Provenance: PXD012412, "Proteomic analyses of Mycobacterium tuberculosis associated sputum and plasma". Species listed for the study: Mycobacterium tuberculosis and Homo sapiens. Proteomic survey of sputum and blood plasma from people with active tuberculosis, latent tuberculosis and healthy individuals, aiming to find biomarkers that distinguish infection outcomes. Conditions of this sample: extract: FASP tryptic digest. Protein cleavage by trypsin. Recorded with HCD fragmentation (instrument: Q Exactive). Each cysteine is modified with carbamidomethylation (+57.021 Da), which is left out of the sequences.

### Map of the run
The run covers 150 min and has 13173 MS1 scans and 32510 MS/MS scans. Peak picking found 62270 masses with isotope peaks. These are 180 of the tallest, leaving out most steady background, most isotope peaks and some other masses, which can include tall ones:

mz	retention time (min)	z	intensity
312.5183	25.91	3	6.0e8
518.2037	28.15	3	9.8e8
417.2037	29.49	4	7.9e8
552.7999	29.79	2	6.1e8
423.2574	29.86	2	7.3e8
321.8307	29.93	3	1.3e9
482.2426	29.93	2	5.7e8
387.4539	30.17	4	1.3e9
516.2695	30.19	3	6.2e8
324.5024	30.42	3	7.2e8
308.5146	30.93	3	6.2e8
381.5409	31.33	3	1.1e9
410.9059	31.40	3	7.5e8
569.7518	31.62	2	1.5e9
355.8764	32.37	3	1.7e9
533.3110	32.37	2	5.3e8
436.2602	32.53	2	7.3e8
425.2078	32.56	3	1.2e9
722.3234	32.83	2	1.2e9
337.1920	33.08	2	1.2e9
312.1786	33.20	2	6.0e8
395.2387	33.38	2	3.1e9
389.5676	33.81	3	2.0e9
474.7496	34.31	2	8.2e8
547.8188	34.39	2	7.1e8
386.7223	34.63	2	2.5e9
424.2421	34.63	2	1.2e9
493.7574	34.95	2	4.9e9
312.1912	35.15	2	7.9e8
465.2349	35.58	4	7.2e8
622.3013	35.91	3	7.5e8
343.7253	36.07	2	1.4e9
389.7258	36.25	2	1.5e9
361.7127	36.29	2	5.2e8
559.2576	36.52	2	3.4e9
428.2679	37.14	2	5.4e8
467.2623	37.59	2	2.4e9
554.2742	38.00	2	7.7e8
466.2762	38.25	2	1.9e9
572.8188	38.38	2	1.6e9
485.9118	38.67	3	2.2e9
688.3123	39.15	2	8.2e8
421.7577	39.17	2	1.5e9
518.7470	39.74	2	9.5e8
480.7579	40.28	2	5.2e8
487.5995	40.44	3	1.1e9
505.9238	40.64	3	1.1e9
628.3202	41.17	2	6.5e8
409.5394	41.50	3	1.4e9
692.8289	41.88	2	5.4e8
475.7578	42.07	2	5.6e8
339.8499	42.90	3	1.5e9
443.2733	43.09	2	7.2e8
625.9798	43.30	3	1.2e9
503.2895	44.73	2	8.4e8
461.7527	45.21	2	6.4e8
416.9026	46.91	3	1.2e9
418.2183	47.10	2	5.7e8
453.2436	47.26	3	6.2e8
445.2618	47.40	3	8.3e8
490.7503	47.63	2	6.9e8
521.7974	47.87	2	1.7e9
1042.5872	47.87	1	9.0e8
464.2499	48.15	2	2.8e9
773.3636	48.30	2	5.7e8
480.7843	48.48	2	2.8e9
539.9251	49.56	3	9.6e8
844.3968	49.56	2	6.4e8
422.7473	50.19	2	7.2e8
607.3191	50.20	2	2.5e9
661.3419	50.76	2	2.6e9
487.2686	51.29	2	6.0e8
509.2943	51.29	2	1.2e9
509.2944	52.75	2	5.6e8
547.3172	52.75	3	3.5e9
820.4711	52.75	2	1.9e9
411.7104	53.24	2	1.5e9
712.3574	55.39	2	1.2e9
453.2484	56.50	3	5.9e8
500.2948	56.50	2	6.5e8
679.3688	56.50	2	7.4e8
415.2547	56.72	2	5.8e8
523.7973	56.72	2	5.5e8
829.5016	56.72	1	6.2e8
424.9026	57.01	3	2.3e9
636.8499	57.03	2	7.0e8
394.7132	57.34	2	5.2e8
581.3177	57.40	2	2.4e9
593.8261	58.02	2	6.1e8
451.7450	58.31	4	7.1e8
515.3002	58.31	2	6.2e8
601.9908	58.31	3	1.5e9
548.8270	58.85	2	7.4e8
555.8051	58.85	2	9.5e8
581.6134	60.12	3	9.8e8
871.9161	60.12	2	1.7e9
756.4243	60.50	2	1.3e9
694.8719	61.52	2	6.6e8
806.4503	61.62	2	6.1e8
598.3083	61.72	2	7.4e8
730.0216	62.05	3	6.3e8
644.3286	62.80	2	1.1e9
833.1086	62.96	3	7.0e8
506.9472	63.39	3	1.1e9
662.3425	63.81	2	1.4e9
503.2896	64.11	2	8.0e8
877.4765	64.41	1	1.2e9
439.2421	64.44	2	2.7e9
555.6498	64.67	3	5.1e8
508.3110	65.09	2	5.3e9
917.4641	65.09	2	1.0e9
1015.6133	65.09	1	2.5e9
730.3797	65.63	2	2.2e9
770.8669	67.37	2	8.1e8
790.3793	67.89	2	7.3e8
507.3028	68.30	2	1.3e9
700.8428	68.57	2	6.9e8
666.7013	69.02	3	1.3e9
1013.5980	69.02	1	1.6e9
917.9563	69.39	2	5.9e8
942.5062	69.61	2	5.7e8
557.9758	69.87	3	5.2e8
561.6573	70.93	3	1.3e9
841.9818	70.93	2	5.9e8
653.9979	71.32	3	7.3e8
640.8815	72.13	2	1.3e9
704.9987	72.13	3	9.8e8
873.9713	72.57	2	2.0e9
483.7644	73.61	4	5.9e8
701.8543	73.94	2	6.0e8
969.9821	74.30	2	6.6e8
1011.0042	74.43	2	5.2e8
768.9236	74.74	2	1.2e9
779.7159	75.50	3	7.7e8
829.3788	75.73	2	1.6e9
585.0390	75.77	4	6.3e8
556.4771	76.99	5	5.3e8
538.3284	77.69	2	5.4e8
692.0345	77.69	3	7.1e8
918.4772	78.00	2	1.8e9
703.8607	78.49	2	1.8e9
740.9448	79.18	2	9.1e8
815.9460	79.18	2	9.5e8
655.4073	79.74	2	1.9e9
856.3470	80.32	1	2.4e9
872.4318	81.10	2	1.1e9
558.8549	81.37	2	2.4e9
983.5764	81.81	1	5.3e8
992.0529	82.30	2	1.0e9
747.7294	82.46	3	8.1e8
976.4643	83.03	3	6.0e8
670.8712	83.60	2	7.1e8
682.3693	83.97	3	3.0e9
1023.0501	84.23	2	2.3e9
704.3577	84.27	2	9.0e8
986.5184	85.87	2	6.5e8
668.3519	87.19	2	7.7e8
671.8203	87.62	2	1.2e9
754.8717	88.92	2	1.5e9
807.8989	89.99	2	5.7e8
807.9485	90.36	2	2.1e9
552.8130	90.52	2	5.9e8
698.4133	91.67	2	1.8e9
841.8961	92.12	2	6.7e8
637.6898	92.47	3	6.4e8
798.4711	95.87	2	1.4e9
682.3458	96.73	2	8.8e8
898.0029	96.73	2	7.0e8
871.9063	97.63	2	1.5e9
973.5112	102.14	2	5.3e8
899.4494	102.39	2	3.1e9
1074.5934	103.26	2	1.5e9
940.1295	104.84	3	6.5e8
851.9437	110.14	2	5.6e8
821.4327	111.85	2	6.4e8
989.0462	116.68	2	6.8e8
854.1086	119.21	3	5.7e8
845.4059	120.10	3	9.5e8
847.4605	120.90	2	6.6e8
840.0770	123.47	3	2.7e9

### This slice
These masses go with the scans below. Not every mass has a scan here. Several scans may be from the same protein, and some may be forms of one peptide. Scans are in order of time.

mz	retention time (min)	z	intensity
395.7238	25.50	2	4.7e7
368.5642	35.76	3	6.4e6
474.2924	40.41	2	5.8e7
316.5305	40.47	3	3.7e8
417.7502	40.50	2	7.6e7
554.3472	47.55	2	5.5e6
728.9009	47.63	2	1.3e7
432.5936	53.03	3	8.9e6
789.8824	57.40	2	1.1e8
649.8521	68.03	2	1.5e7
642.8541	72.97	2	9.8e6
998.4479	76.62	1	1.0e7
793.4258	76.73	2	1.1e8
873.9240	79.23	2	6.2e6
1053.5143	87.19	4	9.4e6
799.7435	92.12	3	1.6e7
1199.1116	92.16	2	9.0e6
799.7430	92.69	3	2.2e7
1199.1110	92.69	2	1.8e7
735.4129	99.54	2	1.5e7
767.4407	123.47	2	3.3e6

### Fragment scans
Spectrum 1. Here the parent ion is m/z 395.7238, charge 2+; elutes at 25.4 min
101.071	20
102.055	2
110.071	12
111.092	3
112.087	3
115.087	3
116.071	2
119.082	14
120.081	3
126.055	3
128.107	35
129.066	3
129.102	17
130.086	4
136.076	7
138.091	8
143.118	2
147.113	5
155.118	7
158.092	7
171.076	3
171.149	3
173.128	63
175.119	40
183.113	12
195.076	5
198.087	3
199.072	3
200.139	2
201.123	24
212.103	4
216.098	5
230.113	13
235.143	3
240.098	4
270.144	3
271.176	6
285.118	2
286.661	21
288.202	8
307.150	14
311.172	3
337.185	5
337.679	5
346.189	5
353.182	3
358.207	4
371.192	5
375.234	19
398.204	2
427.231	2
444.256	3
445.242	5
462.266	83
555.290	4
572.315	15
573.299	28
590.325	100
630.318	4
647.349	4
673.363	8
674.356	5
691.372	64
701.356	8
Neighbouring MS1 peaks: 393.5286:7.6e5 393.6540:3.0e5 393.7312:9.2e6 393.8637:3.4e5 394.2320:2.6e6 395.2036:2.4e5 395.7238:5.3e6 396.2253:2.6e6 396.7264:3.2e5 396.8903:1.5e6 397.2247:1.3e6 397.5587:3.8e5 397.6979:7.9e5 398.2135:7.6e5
Assignments:
175.12,y1 +R
288.20,y2 +I
375.23,y3 +S
462.27,y4 +S
590.33,y5 +Q
691.37,y6 +T
346.19,y6++
201.12,b2 +VT
158.09,y1-NH3
271.18,y2-NH3
358.21,y3-NH3
444.26,y4-H2O
445.24,y4-NH3
572.32,y5-H2O
573.30,y5-NH3
286.66,y5-H2O++
673.36,y6-H2O
337.19,y6-H2O++
337.68,y6-NH3++
183.11,b2-H2O
311.17,b3-H2O
398.20,b4-H2O
173.13,a2
198.09,internal QS-H2O
212.10,internal TQ-H2O
216.10,internal QS
230.11,internal TQ
101.07,Imm-Q
112.09,Imm-R-NH3
First choice: VTQSSIR
P(correct): 99%
Not ruled out: none
From: BPI fold-containing family B member 2 (BPIFB2, Q8N4F0)

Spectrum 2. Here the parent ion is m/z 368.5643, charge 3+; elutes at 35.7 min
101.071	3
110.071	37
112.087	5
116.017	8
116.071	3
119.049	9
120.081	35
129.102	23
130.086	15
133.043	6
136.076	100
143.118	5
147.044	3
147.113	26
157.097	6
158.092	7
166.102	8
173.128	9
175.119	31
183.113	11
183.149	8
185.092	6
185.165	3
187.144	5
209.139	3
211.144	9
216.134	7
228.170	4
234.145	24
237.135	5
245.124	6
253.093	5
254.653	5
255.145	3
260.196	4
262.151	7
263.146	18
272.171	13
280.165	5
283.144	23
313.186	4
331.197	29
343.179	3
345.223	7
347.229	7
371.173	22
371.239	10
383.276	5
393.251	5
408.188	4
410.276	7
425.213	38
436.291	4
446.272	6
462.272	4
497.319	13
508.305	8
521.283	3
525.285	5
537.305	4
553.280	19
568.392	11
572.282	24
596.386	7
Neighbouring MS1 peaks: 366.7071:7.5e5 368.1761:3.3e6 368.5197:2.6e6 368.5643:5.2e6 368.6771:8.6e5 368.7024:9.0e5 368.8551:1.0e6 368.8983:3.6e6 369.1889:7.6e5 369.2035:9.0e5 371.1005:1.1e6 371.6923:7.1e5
Assignments:
175.12,y1 +R
272.17,y2 +P
371.24,y3 +V
254.65,y4++ +H
383.28,b3 +RIL
497.32,b4 +N
596.39,b5 +V
158.09,y1-NH3
255.15,y2-NH3
568.39,a5
110.07,Imm-H
112.09,Imm-R-NH3
First choice: RILNVHVPR
P(correct): 99%
Not ruled out: none
From: BPI fold-containing family B member 2 (BPIFB2, Q8N4F0)

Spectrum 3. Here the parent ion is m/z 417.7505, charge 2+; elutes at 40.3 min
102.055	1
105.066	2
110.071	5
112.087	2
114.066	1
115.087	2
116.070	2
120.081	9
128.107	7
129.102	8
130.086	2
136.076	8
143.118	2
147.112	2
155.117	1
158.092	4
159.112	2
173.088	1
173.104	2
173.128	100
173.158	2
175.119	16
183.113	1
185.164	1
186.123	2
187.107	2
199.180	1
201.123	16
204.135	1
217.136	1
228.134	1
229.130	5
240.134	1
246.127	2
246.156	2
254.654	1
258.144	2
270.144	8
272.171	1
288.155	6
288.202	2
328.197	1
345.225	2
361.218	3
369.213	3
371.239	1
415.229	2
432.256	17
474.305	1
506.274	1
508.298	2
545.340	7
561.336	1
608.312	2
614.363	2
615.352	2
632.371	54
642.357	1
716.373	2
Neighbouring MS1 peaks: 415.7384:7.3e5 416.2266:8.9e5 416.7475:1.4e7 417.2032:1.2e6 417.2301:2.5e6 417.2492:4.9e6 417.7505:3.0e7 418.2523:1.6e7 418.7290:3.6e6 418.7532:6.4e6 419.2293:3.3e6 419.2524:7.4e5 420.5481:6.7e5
Against scan 2, the neutral mass is about 269.18 Da lighter. Recurring here: that scan's y1, y2, y3 and y4++. Moved by the same mass: that scan's b4 to 228.13 (b2 here).
Assignments:
175.12,y1 +R
272.17,y2 +P
371.24,y3 +V
508.30,y4 +H
254.65,y4++
228.13,b2 +LN
158.09,y1-NH3
110.07,Imm-H
112.09,Imm-R-NH3
First choice: LNVHVPR
P(correct): 70%
Not ruled out: none of these (30%)
From: BPI fold-containing family B member 2 (BPIFB2, Q8N4F0), if the peptide is right

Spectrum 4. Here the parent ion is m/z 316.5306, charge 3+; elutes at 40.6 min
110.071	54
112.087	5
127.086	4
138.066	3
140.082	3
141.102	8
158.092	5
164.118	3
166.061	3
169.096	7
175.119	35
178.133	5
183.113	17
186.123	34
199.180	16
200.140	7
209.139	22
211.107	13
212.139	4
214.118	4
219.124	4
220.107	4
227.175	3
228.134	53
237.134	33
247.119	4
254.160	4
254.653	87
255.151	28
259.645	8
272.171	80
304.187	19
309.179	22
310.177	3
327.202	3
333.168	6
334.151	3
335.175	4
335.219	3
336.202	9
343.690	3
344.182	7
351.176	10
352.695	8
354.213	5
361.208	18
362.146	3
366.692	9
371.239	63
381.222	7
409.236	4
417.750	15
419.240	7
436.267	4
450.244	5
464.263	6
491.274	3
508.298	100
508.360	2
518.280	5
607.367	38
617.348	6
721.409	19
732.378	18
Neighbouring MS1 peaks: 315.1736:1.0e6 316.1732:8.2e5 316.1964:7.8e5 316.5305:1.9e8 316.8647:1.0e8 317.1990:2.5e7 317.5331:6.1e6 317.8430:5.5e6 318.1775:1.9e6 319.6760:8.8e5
Against scan 2, the neutral mass is about 156.10 Da lighter. Shared peaks include that scan's y1, y2, y3 and y4++. Shifted by that mass: that scan's b3 to 227.18 (b2 here).
Assignments:
175.12,y1 +R
272.17,y2 +P
371.24,y3 +V
186.12,y3++
508.30,y4 +H
254.65,y4++
607.37,y5 +V
304.19,y5++
721.41,y6 +N
361.21,y6++
417.75,y7++ +L
227.18,b2 +IL
158.09,y1-NH3
254.16,y2-H2O
354.21,y3-NH3
491.27,y4-NH3
352.70,y6-NH3++
409.24,y7-NH3++
199.18,a2
200.14,internal LN-CO
209.14,internal VH-CO
214.12,internal NV
228.13,internal LN
237.13,internal VH
327.20,internal LNV
336.20,internal VHV
351.18,internal NVH
450.24,internal NVHV
464.26,internal LNVH
110.07,Imm-H
112.09,Imm-R-NH3
First choice: ILNVHVPR
P(correct): 99%
Not ruled out: none
From: BPI fold-containing family B member 2 (BPIFB2, Q8N4F0)

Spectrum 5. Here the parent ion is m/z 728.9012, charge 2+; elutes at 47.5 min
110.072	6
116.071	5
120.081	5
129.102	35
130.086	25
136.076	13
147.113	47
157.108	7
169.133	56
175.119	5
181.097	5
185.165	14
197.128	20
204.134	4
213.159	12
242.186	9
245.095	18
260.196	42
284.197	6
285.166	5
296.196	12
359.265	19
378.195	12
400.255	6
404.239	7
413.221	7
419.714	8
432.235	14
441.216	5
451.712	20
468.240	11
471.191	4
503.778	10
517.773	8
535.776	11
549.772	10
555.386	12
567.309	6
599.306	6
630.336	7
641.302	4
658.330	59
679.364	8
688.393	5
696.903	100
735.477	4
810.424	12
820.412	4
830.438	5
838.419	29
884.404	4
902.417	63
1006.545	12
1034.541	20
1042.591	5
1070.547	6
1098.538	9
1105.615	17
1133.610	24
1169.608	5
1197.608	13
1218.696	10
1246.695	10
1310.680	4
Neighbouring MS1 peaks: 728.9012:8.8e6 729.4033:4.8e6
Assignments:
147.11,y1 +K
260.20,y2 +L
359.27,y3 +V
555.39,y5 +PV
285.17,b2 +RQ
432.24,b3 +F
658.33,b5 +PE
378.20,b6++ +P
902.42,b7 +M(+15.99)
451.71,b7++
1098.54,b9 +PV
549.77,b9++
1197.61,b10 +V
599.31,b10++
1310.68,b11 +L
129.10,y1-H2O
130.09,y1-NH3
242.19,y2-H2O
735.48,y7-CH4SO
641.30,b5-NH3
838.42,b7-CH4SO
884.40,b7-H2O
1034.54,b9-CH4SO
1133.61,b10-CH4SO
1246.70,b11-CH4SO
404.24,a3
630.34,a5
1070.55,a9
1169.61,a10
696.90,prec-CH4SO++
296.20,internal PVV
441.22,internal PM(+15.99)PV
471.19,internal PEPM(+15.99)
120.08,Imm-F
First choice: RQFPEPM(+15.99)PVVLK
P(correct): 98%
Not ruled out: none
From: BPI fold-containing family B member 2 (BPIFB2, Q8N4F0)

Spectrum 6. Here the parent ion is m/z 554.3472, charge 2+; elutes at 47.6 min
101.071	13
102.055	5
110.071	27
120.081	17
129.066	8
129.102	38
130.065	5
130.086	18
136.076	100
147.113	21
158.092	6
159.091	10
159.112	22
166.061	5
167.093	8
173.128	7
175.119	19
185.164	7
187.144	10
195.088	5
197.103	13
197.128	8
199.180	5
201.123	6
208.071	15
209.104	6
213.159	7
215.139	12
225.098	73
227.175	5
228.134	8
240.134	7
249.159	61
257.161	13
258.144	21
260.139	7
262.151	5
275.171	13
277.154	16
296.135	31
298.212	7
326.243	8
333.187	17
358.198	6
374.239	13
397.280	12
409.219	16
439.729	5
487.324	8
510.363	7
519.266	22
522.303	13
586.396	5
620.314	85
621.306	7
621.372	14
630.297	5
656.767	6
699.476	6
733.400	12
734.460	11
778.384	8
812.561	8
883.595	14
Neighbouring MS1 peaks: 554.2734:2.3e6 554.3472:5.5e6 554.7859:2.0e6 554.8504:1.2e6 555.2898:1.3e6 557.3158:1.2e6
Assignments:
147.11,y1 +K
275.17,y2 +Q
374.24,y3 +V
487.32,y4 +L
586.40,y5 +V
699.48,y6 +L
812.56,y7 +L
883.60,y8 +A
225.10,b2 +SH
296.14,b3 +A
409.22,b4 +L
522.30,b5 +L
621.37,b6 +V
734.46,b7 +L
129.10,y1-H2O
130.09,y1-NH3
257.16,y2-H2O
258.14,y2-NH3
197.10,a2
298.21,internal ALL
326.24,internal LLV
397.28,internal ALLV
101.07,Imm-Q
110.07,Imm-H
First choice: SHALLVLVQK
P(correct): 99%
Not ruled out: none
From: BPI fold-containing family B member 2 (BPIFB2, Q8N4F0)

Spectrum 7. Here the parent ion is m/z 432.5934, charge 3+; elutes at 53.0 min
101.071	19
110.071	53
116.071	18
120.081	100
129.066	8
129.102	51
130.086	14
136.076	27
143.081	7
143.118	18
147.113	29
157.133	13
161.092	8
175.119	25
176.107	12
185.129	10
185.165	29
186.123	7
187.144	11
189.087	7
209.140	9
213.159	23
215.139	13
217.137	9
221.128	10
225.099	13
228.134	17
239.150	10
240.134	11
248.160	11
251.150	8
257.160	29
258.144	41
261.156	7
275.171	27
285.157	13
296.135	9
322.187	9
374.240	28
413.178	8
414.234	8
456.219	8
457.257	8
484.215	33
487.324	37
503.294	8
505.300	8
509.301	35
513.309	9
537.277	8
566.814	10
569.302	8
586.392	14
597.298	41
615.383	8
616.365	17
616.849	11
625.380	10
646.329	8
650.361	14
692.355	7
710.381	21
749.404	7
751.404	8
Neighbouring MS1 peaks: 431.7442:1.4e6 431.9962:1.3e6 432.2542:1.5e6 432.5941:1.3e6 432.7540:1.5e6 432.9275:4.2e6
Against scan 6, this peptide measures about 188.08 Da heavier. Recurring here: scan 6's y1, y2, y3, y4 and y5. Shifted by that mass: that scan's b2 to 413.18 (b4 here), b3 to 484.22 (b5 here), b4 to 597.30 (b6 here), b5 to 710.38 (b7 here).
Assignments:
147.11,y1 +K
275.17,y2 +Q
374.24,y3 +V
487.32,y4 +L
586.39,y5 +V
189.09,b2 +ST
413.18,b4 +SH
484.22,b5 +A
597.30,b6 +L
710.38,b7 +L
129.10,y1-H2O
130.09,y1-NH3
257.16,y2-H2O
258.14,y2-NH3
161.09,a2
456.22,a5
569.30,a6
296.14,internal SHA
322.19,internal HAL
101.07,Imm-Q
110.07,Imm-H
First choice: STSHALLVLVQK
P(correct): 99%
Not ruled out: none
From: BPI fold-containing family B member 2 (BPIFB2, Q8N4F0)

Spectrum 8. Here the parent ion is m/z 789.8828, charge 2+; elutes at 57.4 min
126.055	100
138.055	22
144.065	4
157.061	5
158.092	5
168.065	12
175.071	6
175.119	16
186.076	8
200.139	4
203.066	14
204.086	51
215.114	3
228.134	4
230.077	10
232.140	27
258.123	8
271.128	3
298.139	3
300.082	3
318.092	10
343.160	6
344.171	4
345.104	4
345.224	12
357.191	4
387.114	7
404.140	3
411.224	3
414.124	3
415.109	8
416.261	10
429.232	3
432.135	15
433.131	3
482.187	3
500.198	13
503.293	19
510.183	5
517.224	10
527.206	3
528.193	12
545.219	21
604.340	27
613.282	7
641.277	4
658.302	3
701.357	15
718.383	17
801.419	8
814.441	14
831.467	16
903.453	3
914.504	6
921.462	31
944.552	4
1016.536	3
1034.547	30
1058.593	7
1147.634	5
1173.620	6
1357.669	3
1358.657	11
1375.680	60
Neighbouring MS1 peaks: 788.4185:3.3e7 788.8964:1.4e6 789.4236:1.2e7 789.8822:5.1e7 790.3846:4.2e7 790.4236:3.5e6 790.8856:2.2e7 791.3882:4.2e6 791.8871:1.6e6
Assignments:
175.12,y1 +R
232.14,y2 +G
345.22,y3 +L
416.26,y4 +A
503.29,y5 +S
604.34,y6 +T
921.46,y7 +N(+203.08)
1034.55,y8 +L
1147.63,y9 +L
203.07,b2 +SD
318.09,b3 +D
432.14,b4 +N
545.22,b5 +L
658.30,b6 +L
158.09,y1-NH3
215.11,y2-NH3
903.45,y7-H2O
1016.54,y8-H2O
300.08,b3-H2O
414.12,b4-H2O
415.11,b4-NH3
527.21,b5-H2O
528.19,b5-NH3
641.28,b6-NH3
175.07,a2
404.14,a4
517.22,a5
343.16,internal DNL
345.10,internal DDN
First choice: SDDNLLN(+203.08)TSALGR
P(correct): 90%
Not ruled out: none
From: BPI fold-containing family B member 2 (BPIFB2, Q8N4F0)

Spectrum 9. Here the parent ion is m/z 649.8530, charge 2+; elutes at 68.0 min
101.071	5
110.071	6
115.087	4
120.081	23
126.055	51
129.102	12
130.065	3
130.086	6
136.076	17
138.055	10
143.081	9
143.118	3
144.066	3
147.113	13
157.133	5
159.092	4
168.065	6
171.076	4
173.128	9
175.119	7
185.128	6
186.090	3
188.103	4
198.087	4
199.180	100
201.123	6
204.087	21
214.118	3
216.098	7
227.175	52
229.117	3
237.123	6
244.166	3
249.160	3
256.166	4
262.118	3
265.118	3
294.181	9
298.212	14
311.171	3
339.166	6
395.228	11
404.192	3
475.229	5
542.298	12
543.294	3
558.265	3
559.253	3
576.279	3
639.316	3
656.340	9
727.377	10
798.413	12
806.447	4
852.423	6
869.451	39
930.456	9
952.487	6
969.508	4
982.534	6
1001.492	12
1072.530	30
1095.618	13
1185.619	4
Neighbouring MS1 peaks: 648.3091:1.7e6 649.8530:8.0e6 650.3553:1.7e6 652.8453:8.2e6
Assignments: none
First choice: unidentified

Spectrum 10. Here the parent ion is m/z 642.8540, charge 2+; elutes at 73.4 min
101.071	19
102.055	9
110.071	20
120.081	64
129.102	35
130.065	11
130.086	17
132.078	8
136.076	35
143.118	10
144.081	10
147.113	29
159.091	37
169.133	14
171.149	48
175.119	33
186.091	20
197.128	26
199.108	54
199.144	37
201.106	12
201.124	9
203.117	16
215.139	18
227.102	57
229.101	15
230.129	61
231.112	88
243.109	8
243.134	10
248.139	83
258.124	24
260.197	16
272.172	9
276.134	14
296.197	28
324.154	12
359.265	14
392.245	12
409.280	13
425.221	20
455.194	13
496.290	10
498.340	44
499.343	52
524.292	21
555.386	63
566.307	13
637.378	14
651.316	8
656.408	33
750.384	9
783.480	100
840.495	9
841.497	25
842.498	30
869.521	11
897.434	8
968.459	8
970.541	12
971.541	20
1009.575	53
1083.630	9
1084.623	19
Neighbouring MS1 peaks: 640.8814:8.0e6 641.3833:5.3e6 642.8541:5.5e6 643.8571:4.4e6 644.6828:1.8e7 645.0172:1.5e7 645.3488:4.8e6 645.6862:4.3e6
Relative to scan 5, this peptide measures about 172.09 Da lighter. Shared peaks include scan 5's y1, y2, y3 and y5.
Assignments:
147.11,y1 +K
260.20,y2 +L
359.27,y3 +V
555.39,y5 +PV
783.48,y7 +PM
392.25,y7++
1009.58,y9 +PE
276.13,b2 +QF
129.10,y1-H2O
130.09,y1-NH3
496.29,y9-H2O++
258.12,b2-H2O
101.07,a1
248.14,a2
296.20,internal PVV
324.15,internal PEP
409.28,internal PVVL
425.22,internal PMPV
455.19,internal PEPM
524.29,internal PMPVV
637.38,internal PMPVVL
651.32,internal PEPMPV
102.06,Imm-E
120.08,Imm-F
First choice: QFPEPMPVVLK
P(correct): 99%
Not ruled out: none
From: BPI fold-containing family B member 2 (BPIFB2, Q8N4F0)

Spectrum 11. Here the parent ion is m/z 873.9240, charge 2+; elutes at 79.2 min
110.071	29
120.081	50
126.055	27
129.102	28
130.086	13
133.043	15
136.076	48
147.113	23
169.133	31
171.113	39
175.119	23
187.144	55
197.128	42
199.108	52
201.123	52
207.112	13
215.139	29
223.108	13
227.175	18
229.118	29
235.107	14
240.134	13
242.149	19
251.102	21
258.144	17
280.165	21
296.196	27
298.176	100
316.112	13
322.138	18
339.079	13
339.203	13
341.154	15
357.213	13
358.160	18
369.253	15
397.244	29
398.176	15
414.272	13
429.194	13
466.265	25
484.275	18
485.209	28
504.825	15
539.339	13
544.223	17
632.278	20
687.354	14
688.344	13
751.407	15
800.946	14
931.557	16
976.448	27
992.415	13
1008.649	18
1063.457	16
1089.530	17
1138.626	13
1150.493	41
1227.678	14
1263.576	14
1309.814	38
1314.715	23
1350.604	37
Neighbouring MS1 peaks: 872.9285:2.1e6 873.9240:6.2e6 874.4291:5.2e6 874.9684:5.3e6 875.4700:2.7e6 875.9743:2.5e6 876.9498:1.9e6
Assignments:
341.15,y3 +HAN
398.18,y4 +G
485.21,y5 +S
632.28,y6 +F
992.42,y9 +CSL
1063.46,y10 +A
1150.49,y11 +S
1263.58,y12 +I
1350.60,y13 +S
199.11,b2 +TP
298.18,b3 +V
397.24,b4 +V
484.28,b5 +S
280.17,b3-H2O
466.27,b5-H2O
171.11,a2
296.20,internal PVV
110.07,Imm-H
120.08,Imm-F
133.04,Imm-C(cam)
First choice: TPVVSISACSLFSGHAN
P(correct): 99%
Not ruled out: none
From: BPI fold-containing family B member 2 (BPIFB2, Q8N4F0)

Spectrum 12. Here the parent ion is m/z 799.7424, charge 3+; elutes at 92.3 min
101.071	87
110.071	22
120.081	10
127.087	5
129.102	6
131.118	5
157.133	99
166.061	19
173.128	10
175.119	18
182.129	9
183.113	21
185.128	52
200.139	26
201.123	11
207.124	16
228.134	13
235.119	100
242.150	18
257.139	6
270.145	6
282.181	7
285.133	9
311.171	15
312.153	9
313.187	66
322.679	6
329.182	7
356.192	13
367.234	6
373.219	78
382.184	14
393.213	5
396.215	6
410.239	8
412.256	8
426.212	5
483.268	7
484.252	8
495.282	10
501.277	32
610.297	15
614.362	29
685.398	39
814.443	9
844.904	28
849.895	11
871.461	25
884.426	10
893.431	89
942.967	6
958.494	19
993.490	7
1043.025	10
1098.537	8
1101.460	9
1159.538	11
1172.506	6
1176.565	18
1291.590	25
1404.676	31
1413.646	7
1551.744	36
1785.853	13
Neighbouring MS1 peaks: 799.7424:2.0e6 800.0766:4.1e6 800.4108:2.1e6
Assignments:
175.12,y1 +R
373.22,y3 +PT
501.28,y4 +Q
614.36,y5 +L
685.40,y6 +A
814.44,y7 +E
871.46,y8 +G
958.49,y9 +S
1176.57,y10 +W(+31.99)
1291.59,y11 +D
1404.68,y12 +L
1551.74,y13 +F
844.90,y14++ +H
1785.85,y15 +P
893.43,y15++
942.97,y16++ +V
993.49,y17++ +T
1043.03,y18++ +V
185.13,b2 +AL
313.19,b3 +Q
412.26,b4 +V
356.19,y3-NH3
483.27,y4-H2O
484.25,y4-NH3
1159.54,y10-NH3
884.43,y15-H2O++
1098.54,y19-NH3++
157.13,a2
173.13,internal VT-CO
183.11,internal VT-H2O
200.14,internal QV-CO
201.12,internal VT
207.12,internal PH-CO
228.13,internal QV
235.12,internal PH
242.15,internal LQ
257.14,internal HF-CO
285.13,internal HF
311.17,internal QVT-H2O
329.18,internal QVT
382.18,internal PHF
410.24,internal ALQP
610.30,internal PHFLD
101.07,Imm-Q
110.07,Imm-H
120.08,Imm-F
First choice: ALQVTVPHFLDW(+31.99)SGEALQPTR
P(correct): 90%
Not ruled out: none
From: BPI fold-containing family B member 2 (BPIFB2, Q8N4F0)

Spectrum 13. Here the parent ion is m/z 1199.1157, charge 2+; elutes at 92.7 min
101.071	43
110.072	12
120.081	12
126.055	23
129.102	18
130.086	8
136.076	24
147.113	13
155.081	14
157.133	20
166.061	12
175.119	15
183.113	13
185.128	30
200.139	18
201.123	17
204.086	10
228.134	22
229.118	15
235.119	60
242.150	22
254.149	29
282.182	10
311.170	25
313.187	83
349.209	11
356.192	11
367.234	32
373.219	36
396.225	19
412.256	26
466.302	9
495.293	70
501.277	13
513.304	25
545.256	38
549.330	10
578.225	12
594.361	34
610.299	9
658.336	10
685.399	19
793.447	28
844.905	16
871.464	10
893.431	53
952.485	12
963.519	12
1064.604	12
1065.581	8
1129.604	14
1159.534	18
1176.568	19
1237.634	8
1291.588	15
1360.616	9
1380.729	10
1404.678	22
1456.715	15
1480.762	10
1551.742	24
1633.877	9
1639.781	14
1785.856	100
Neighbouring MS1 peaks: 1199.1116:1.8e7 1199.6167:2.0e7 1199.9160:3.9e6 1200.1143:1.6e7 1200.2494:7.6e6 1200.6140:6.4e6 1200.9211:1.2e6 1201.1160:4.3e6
The same neutral mass as scan 12, in a different charge state and at about the same time. The peaks in common include that scan's y8, y10, y11, y12, y13, y14++, y15 and y15++.
Assignments:
175.12,y1 +R
373.22,y3 +PT
501.28,y4 +Q
685.40,y6 +AL
871.46,y8 +GE
1176.57,y10 +W(+31.99)S
1291.59,y11 +D
1404.68,y12 +L
1551.74,y13 +F
844.91,y14++ +H
1785.86,y15 +P
893.43,y15++
185.13,b2 +AL
313.19,b3 +Q
412.26,b4 +V
513.30,b5 +T
356.19,y3-NH3
1159.53,y10-NH3
495.29,b5-H2O
594.36,b6-H2O
157.13,a2
183.11,internal VT-H2O
200.14,internal QV-CO
201.12,internal VT
228.13,internal QV
229.12,internal LD
235.12,internal PH
242.15,internal LQ
610.30,internal PHFLD
101.07,Imm-Q
110.07,Imm-H
120.08,Imm-F
First choice: ALQVTVPHFLDW(+31.99)SGEALQPTR
P(correct): 90%
Not ruled out: none
From: BPI fold-containing family B member 2 (BPIFB2, Q8N4F0)

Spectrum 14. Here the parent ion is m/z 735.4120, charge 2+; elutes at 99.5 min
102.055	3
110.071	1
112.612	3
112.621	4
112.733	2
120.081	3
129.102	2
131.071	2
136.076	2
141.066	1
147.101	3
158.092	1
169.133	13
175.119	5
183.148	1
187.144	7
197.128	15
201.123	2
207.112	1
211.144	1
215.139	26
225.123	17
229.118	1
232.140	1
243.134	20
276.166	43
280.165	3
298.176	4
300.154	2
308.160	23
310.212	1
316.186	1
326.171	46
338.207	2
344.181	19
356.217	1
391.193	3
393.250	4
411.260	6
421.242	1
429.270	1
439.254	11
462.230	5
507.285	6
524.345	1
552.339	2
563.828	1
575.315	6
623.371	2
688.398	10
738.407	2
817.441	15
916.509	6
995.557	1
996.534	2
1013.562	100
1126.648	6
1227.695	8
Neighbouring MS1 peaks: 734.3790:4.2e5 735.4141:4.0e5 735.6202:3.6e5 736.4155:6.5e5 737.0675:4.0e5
Assignments:
175.12,y1 +R
276.17,y2 +T
391.19,y3 +D
462.23,y4 +A
575.32,y5 +L
688.40,y6 +L
817.44,y7 +E
916.51,y8 +V
1013.56,y9 +P
507.29,y9++
1126.65,y10 +L
563.83,y10++
1227.70,y11 +T
243.13,b2 +EL
344.18,b3 +T
158.09,y1-NH3
995.56,y9-H2O
996.53,y9-NH3
225.12,b2-H2O
326.17,b3-H2O
439.25,b4-H2O
102.06,a1
215.14,a2
316.19,a3
169.13,internal PV-CO
183.15,internal LP-CO
197.13,internal PV
201.12,internal VE-CO
211.14,internal LP
229.12,internal VE
300.15,internal LAD
310.21,internal LPV
338.21,internal ELL-H2O
356.22,internal ELL
411.26,internal TLPV
552.34,internal PVELL
623.37,internal PVELLA
First choice: ELTLPVELLADTR
P(correct): 99%
Not ruled out: none
From: BPI fold-containing family B member 2 (BPIFB2, Q8N4F0)

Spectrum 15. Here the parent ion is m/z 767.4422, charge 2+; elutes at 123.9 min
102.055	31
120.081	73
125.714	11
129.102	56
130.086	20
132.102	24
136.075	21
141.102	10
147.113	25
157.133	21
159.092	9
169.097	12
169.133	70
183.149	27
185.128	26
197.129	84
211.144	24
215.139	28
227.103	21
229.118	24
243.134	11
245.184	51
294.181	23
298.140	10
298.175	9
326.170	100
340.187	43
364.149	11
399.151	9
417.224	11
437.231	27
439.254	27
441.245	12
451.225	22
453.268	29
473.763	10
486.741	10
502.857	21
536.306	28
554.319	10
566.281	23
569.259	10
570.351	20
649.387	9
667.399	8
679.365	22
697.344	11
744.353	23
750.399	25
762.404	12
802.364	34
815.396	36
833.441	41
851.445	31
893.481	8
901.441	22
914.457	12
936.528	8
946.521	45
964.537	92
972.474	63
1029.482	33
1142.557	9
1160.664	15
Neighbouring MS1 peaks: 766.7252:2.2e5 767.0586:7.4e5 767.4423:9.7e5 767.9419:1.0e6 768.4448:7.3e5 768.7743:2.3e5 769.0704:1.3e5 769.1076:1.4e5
Assignments:
132.10,y1 +L
245.18,y2 +L
570.35,y5 +PVE
169.10,b2 +AP
298.14,b3 +E
750.40,b7
851.45,b8 +T
964.54,b9 +L
1160.66,b11 +PV
833.44,b8-H2O
946.52,b9-H2O
141.10,a2
326.17,internal PVE
340.19,internal EPL
439.25,internal LPVE
453.27,internal PLEL
554.32,internal PLELT
566.28,internal PEPLE
667.40,internal PLELTL
679.37,internal PEPLEL
102.06,Imm-E
First choice: APEPLELTLPVELL
P(correct): 99%
Not ruled out: none
From: BPI fold-containing family B member 2 (BPIFB2, Q8N4F0)

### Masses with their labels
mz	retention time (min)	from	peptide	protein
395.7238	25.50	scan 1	VTQSSIR	BPIFB2
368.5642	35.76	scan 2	RILNVHVPR	BPIFB2
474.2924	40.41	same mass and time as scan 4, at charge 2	ILNVHVPR	BPIFB2
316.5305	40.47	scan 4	ILNVHVPR	BPIFB2
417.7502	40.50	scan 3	LNVHVPR (uncertain)	BPIFB2, if the peptide is right
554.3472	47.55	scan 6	SHALLVLVQK	BPIFB2
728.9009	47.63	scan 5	RQFPEPM(+15.99)PVVLK	BPIFB2
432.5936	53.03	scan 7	STSHALLVLVQK	BPIFB2
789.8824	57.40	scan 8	SDDNLLN(+203.08)TSALGR	BPIFB2
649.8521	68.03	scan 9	unknown	-
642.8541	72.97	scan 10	QFPEPMPVVLK	BPIFB2
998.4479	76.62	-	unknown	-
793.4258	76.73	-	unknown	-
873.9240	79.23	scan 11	TPVVSISACSLFSGHAN	BPIFB2
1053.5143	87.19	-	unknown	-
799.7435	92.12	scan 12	ALQVTVPHFLDW(+31.99)SGEALQPTR	BPIFB2
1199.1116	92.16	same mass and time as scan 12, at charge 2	ALQVTVPHFLDW(+31.99)SGEALQPTR	BPIFB2
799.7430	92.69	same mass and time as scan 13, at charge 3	ALQVTVPHFLDW(+31.99)SGEALQPTR	BPIFB2
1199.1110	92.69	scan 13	ALQVTVPHFLDW(+31.99)SGEALQPTR	BPIFB2
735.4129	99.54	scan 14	ELTLPVELLADTR	BPIFB2
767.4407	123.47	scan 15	APEPLELTLPVELL	BPIFB2

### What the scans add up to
- Scans 1, 2, 4, 5, 6, 7, 8, 10, 11, 12, 13, 14 and 15: 12 peptides of BPI fold-containing family B member 2 (BPIFB2, Q8N4F0). These scans cover residues 48-68, 70-78, 104-145, 152-163, 287-299 and 306-317 of its 458 residues. Scan 3 may belong here too.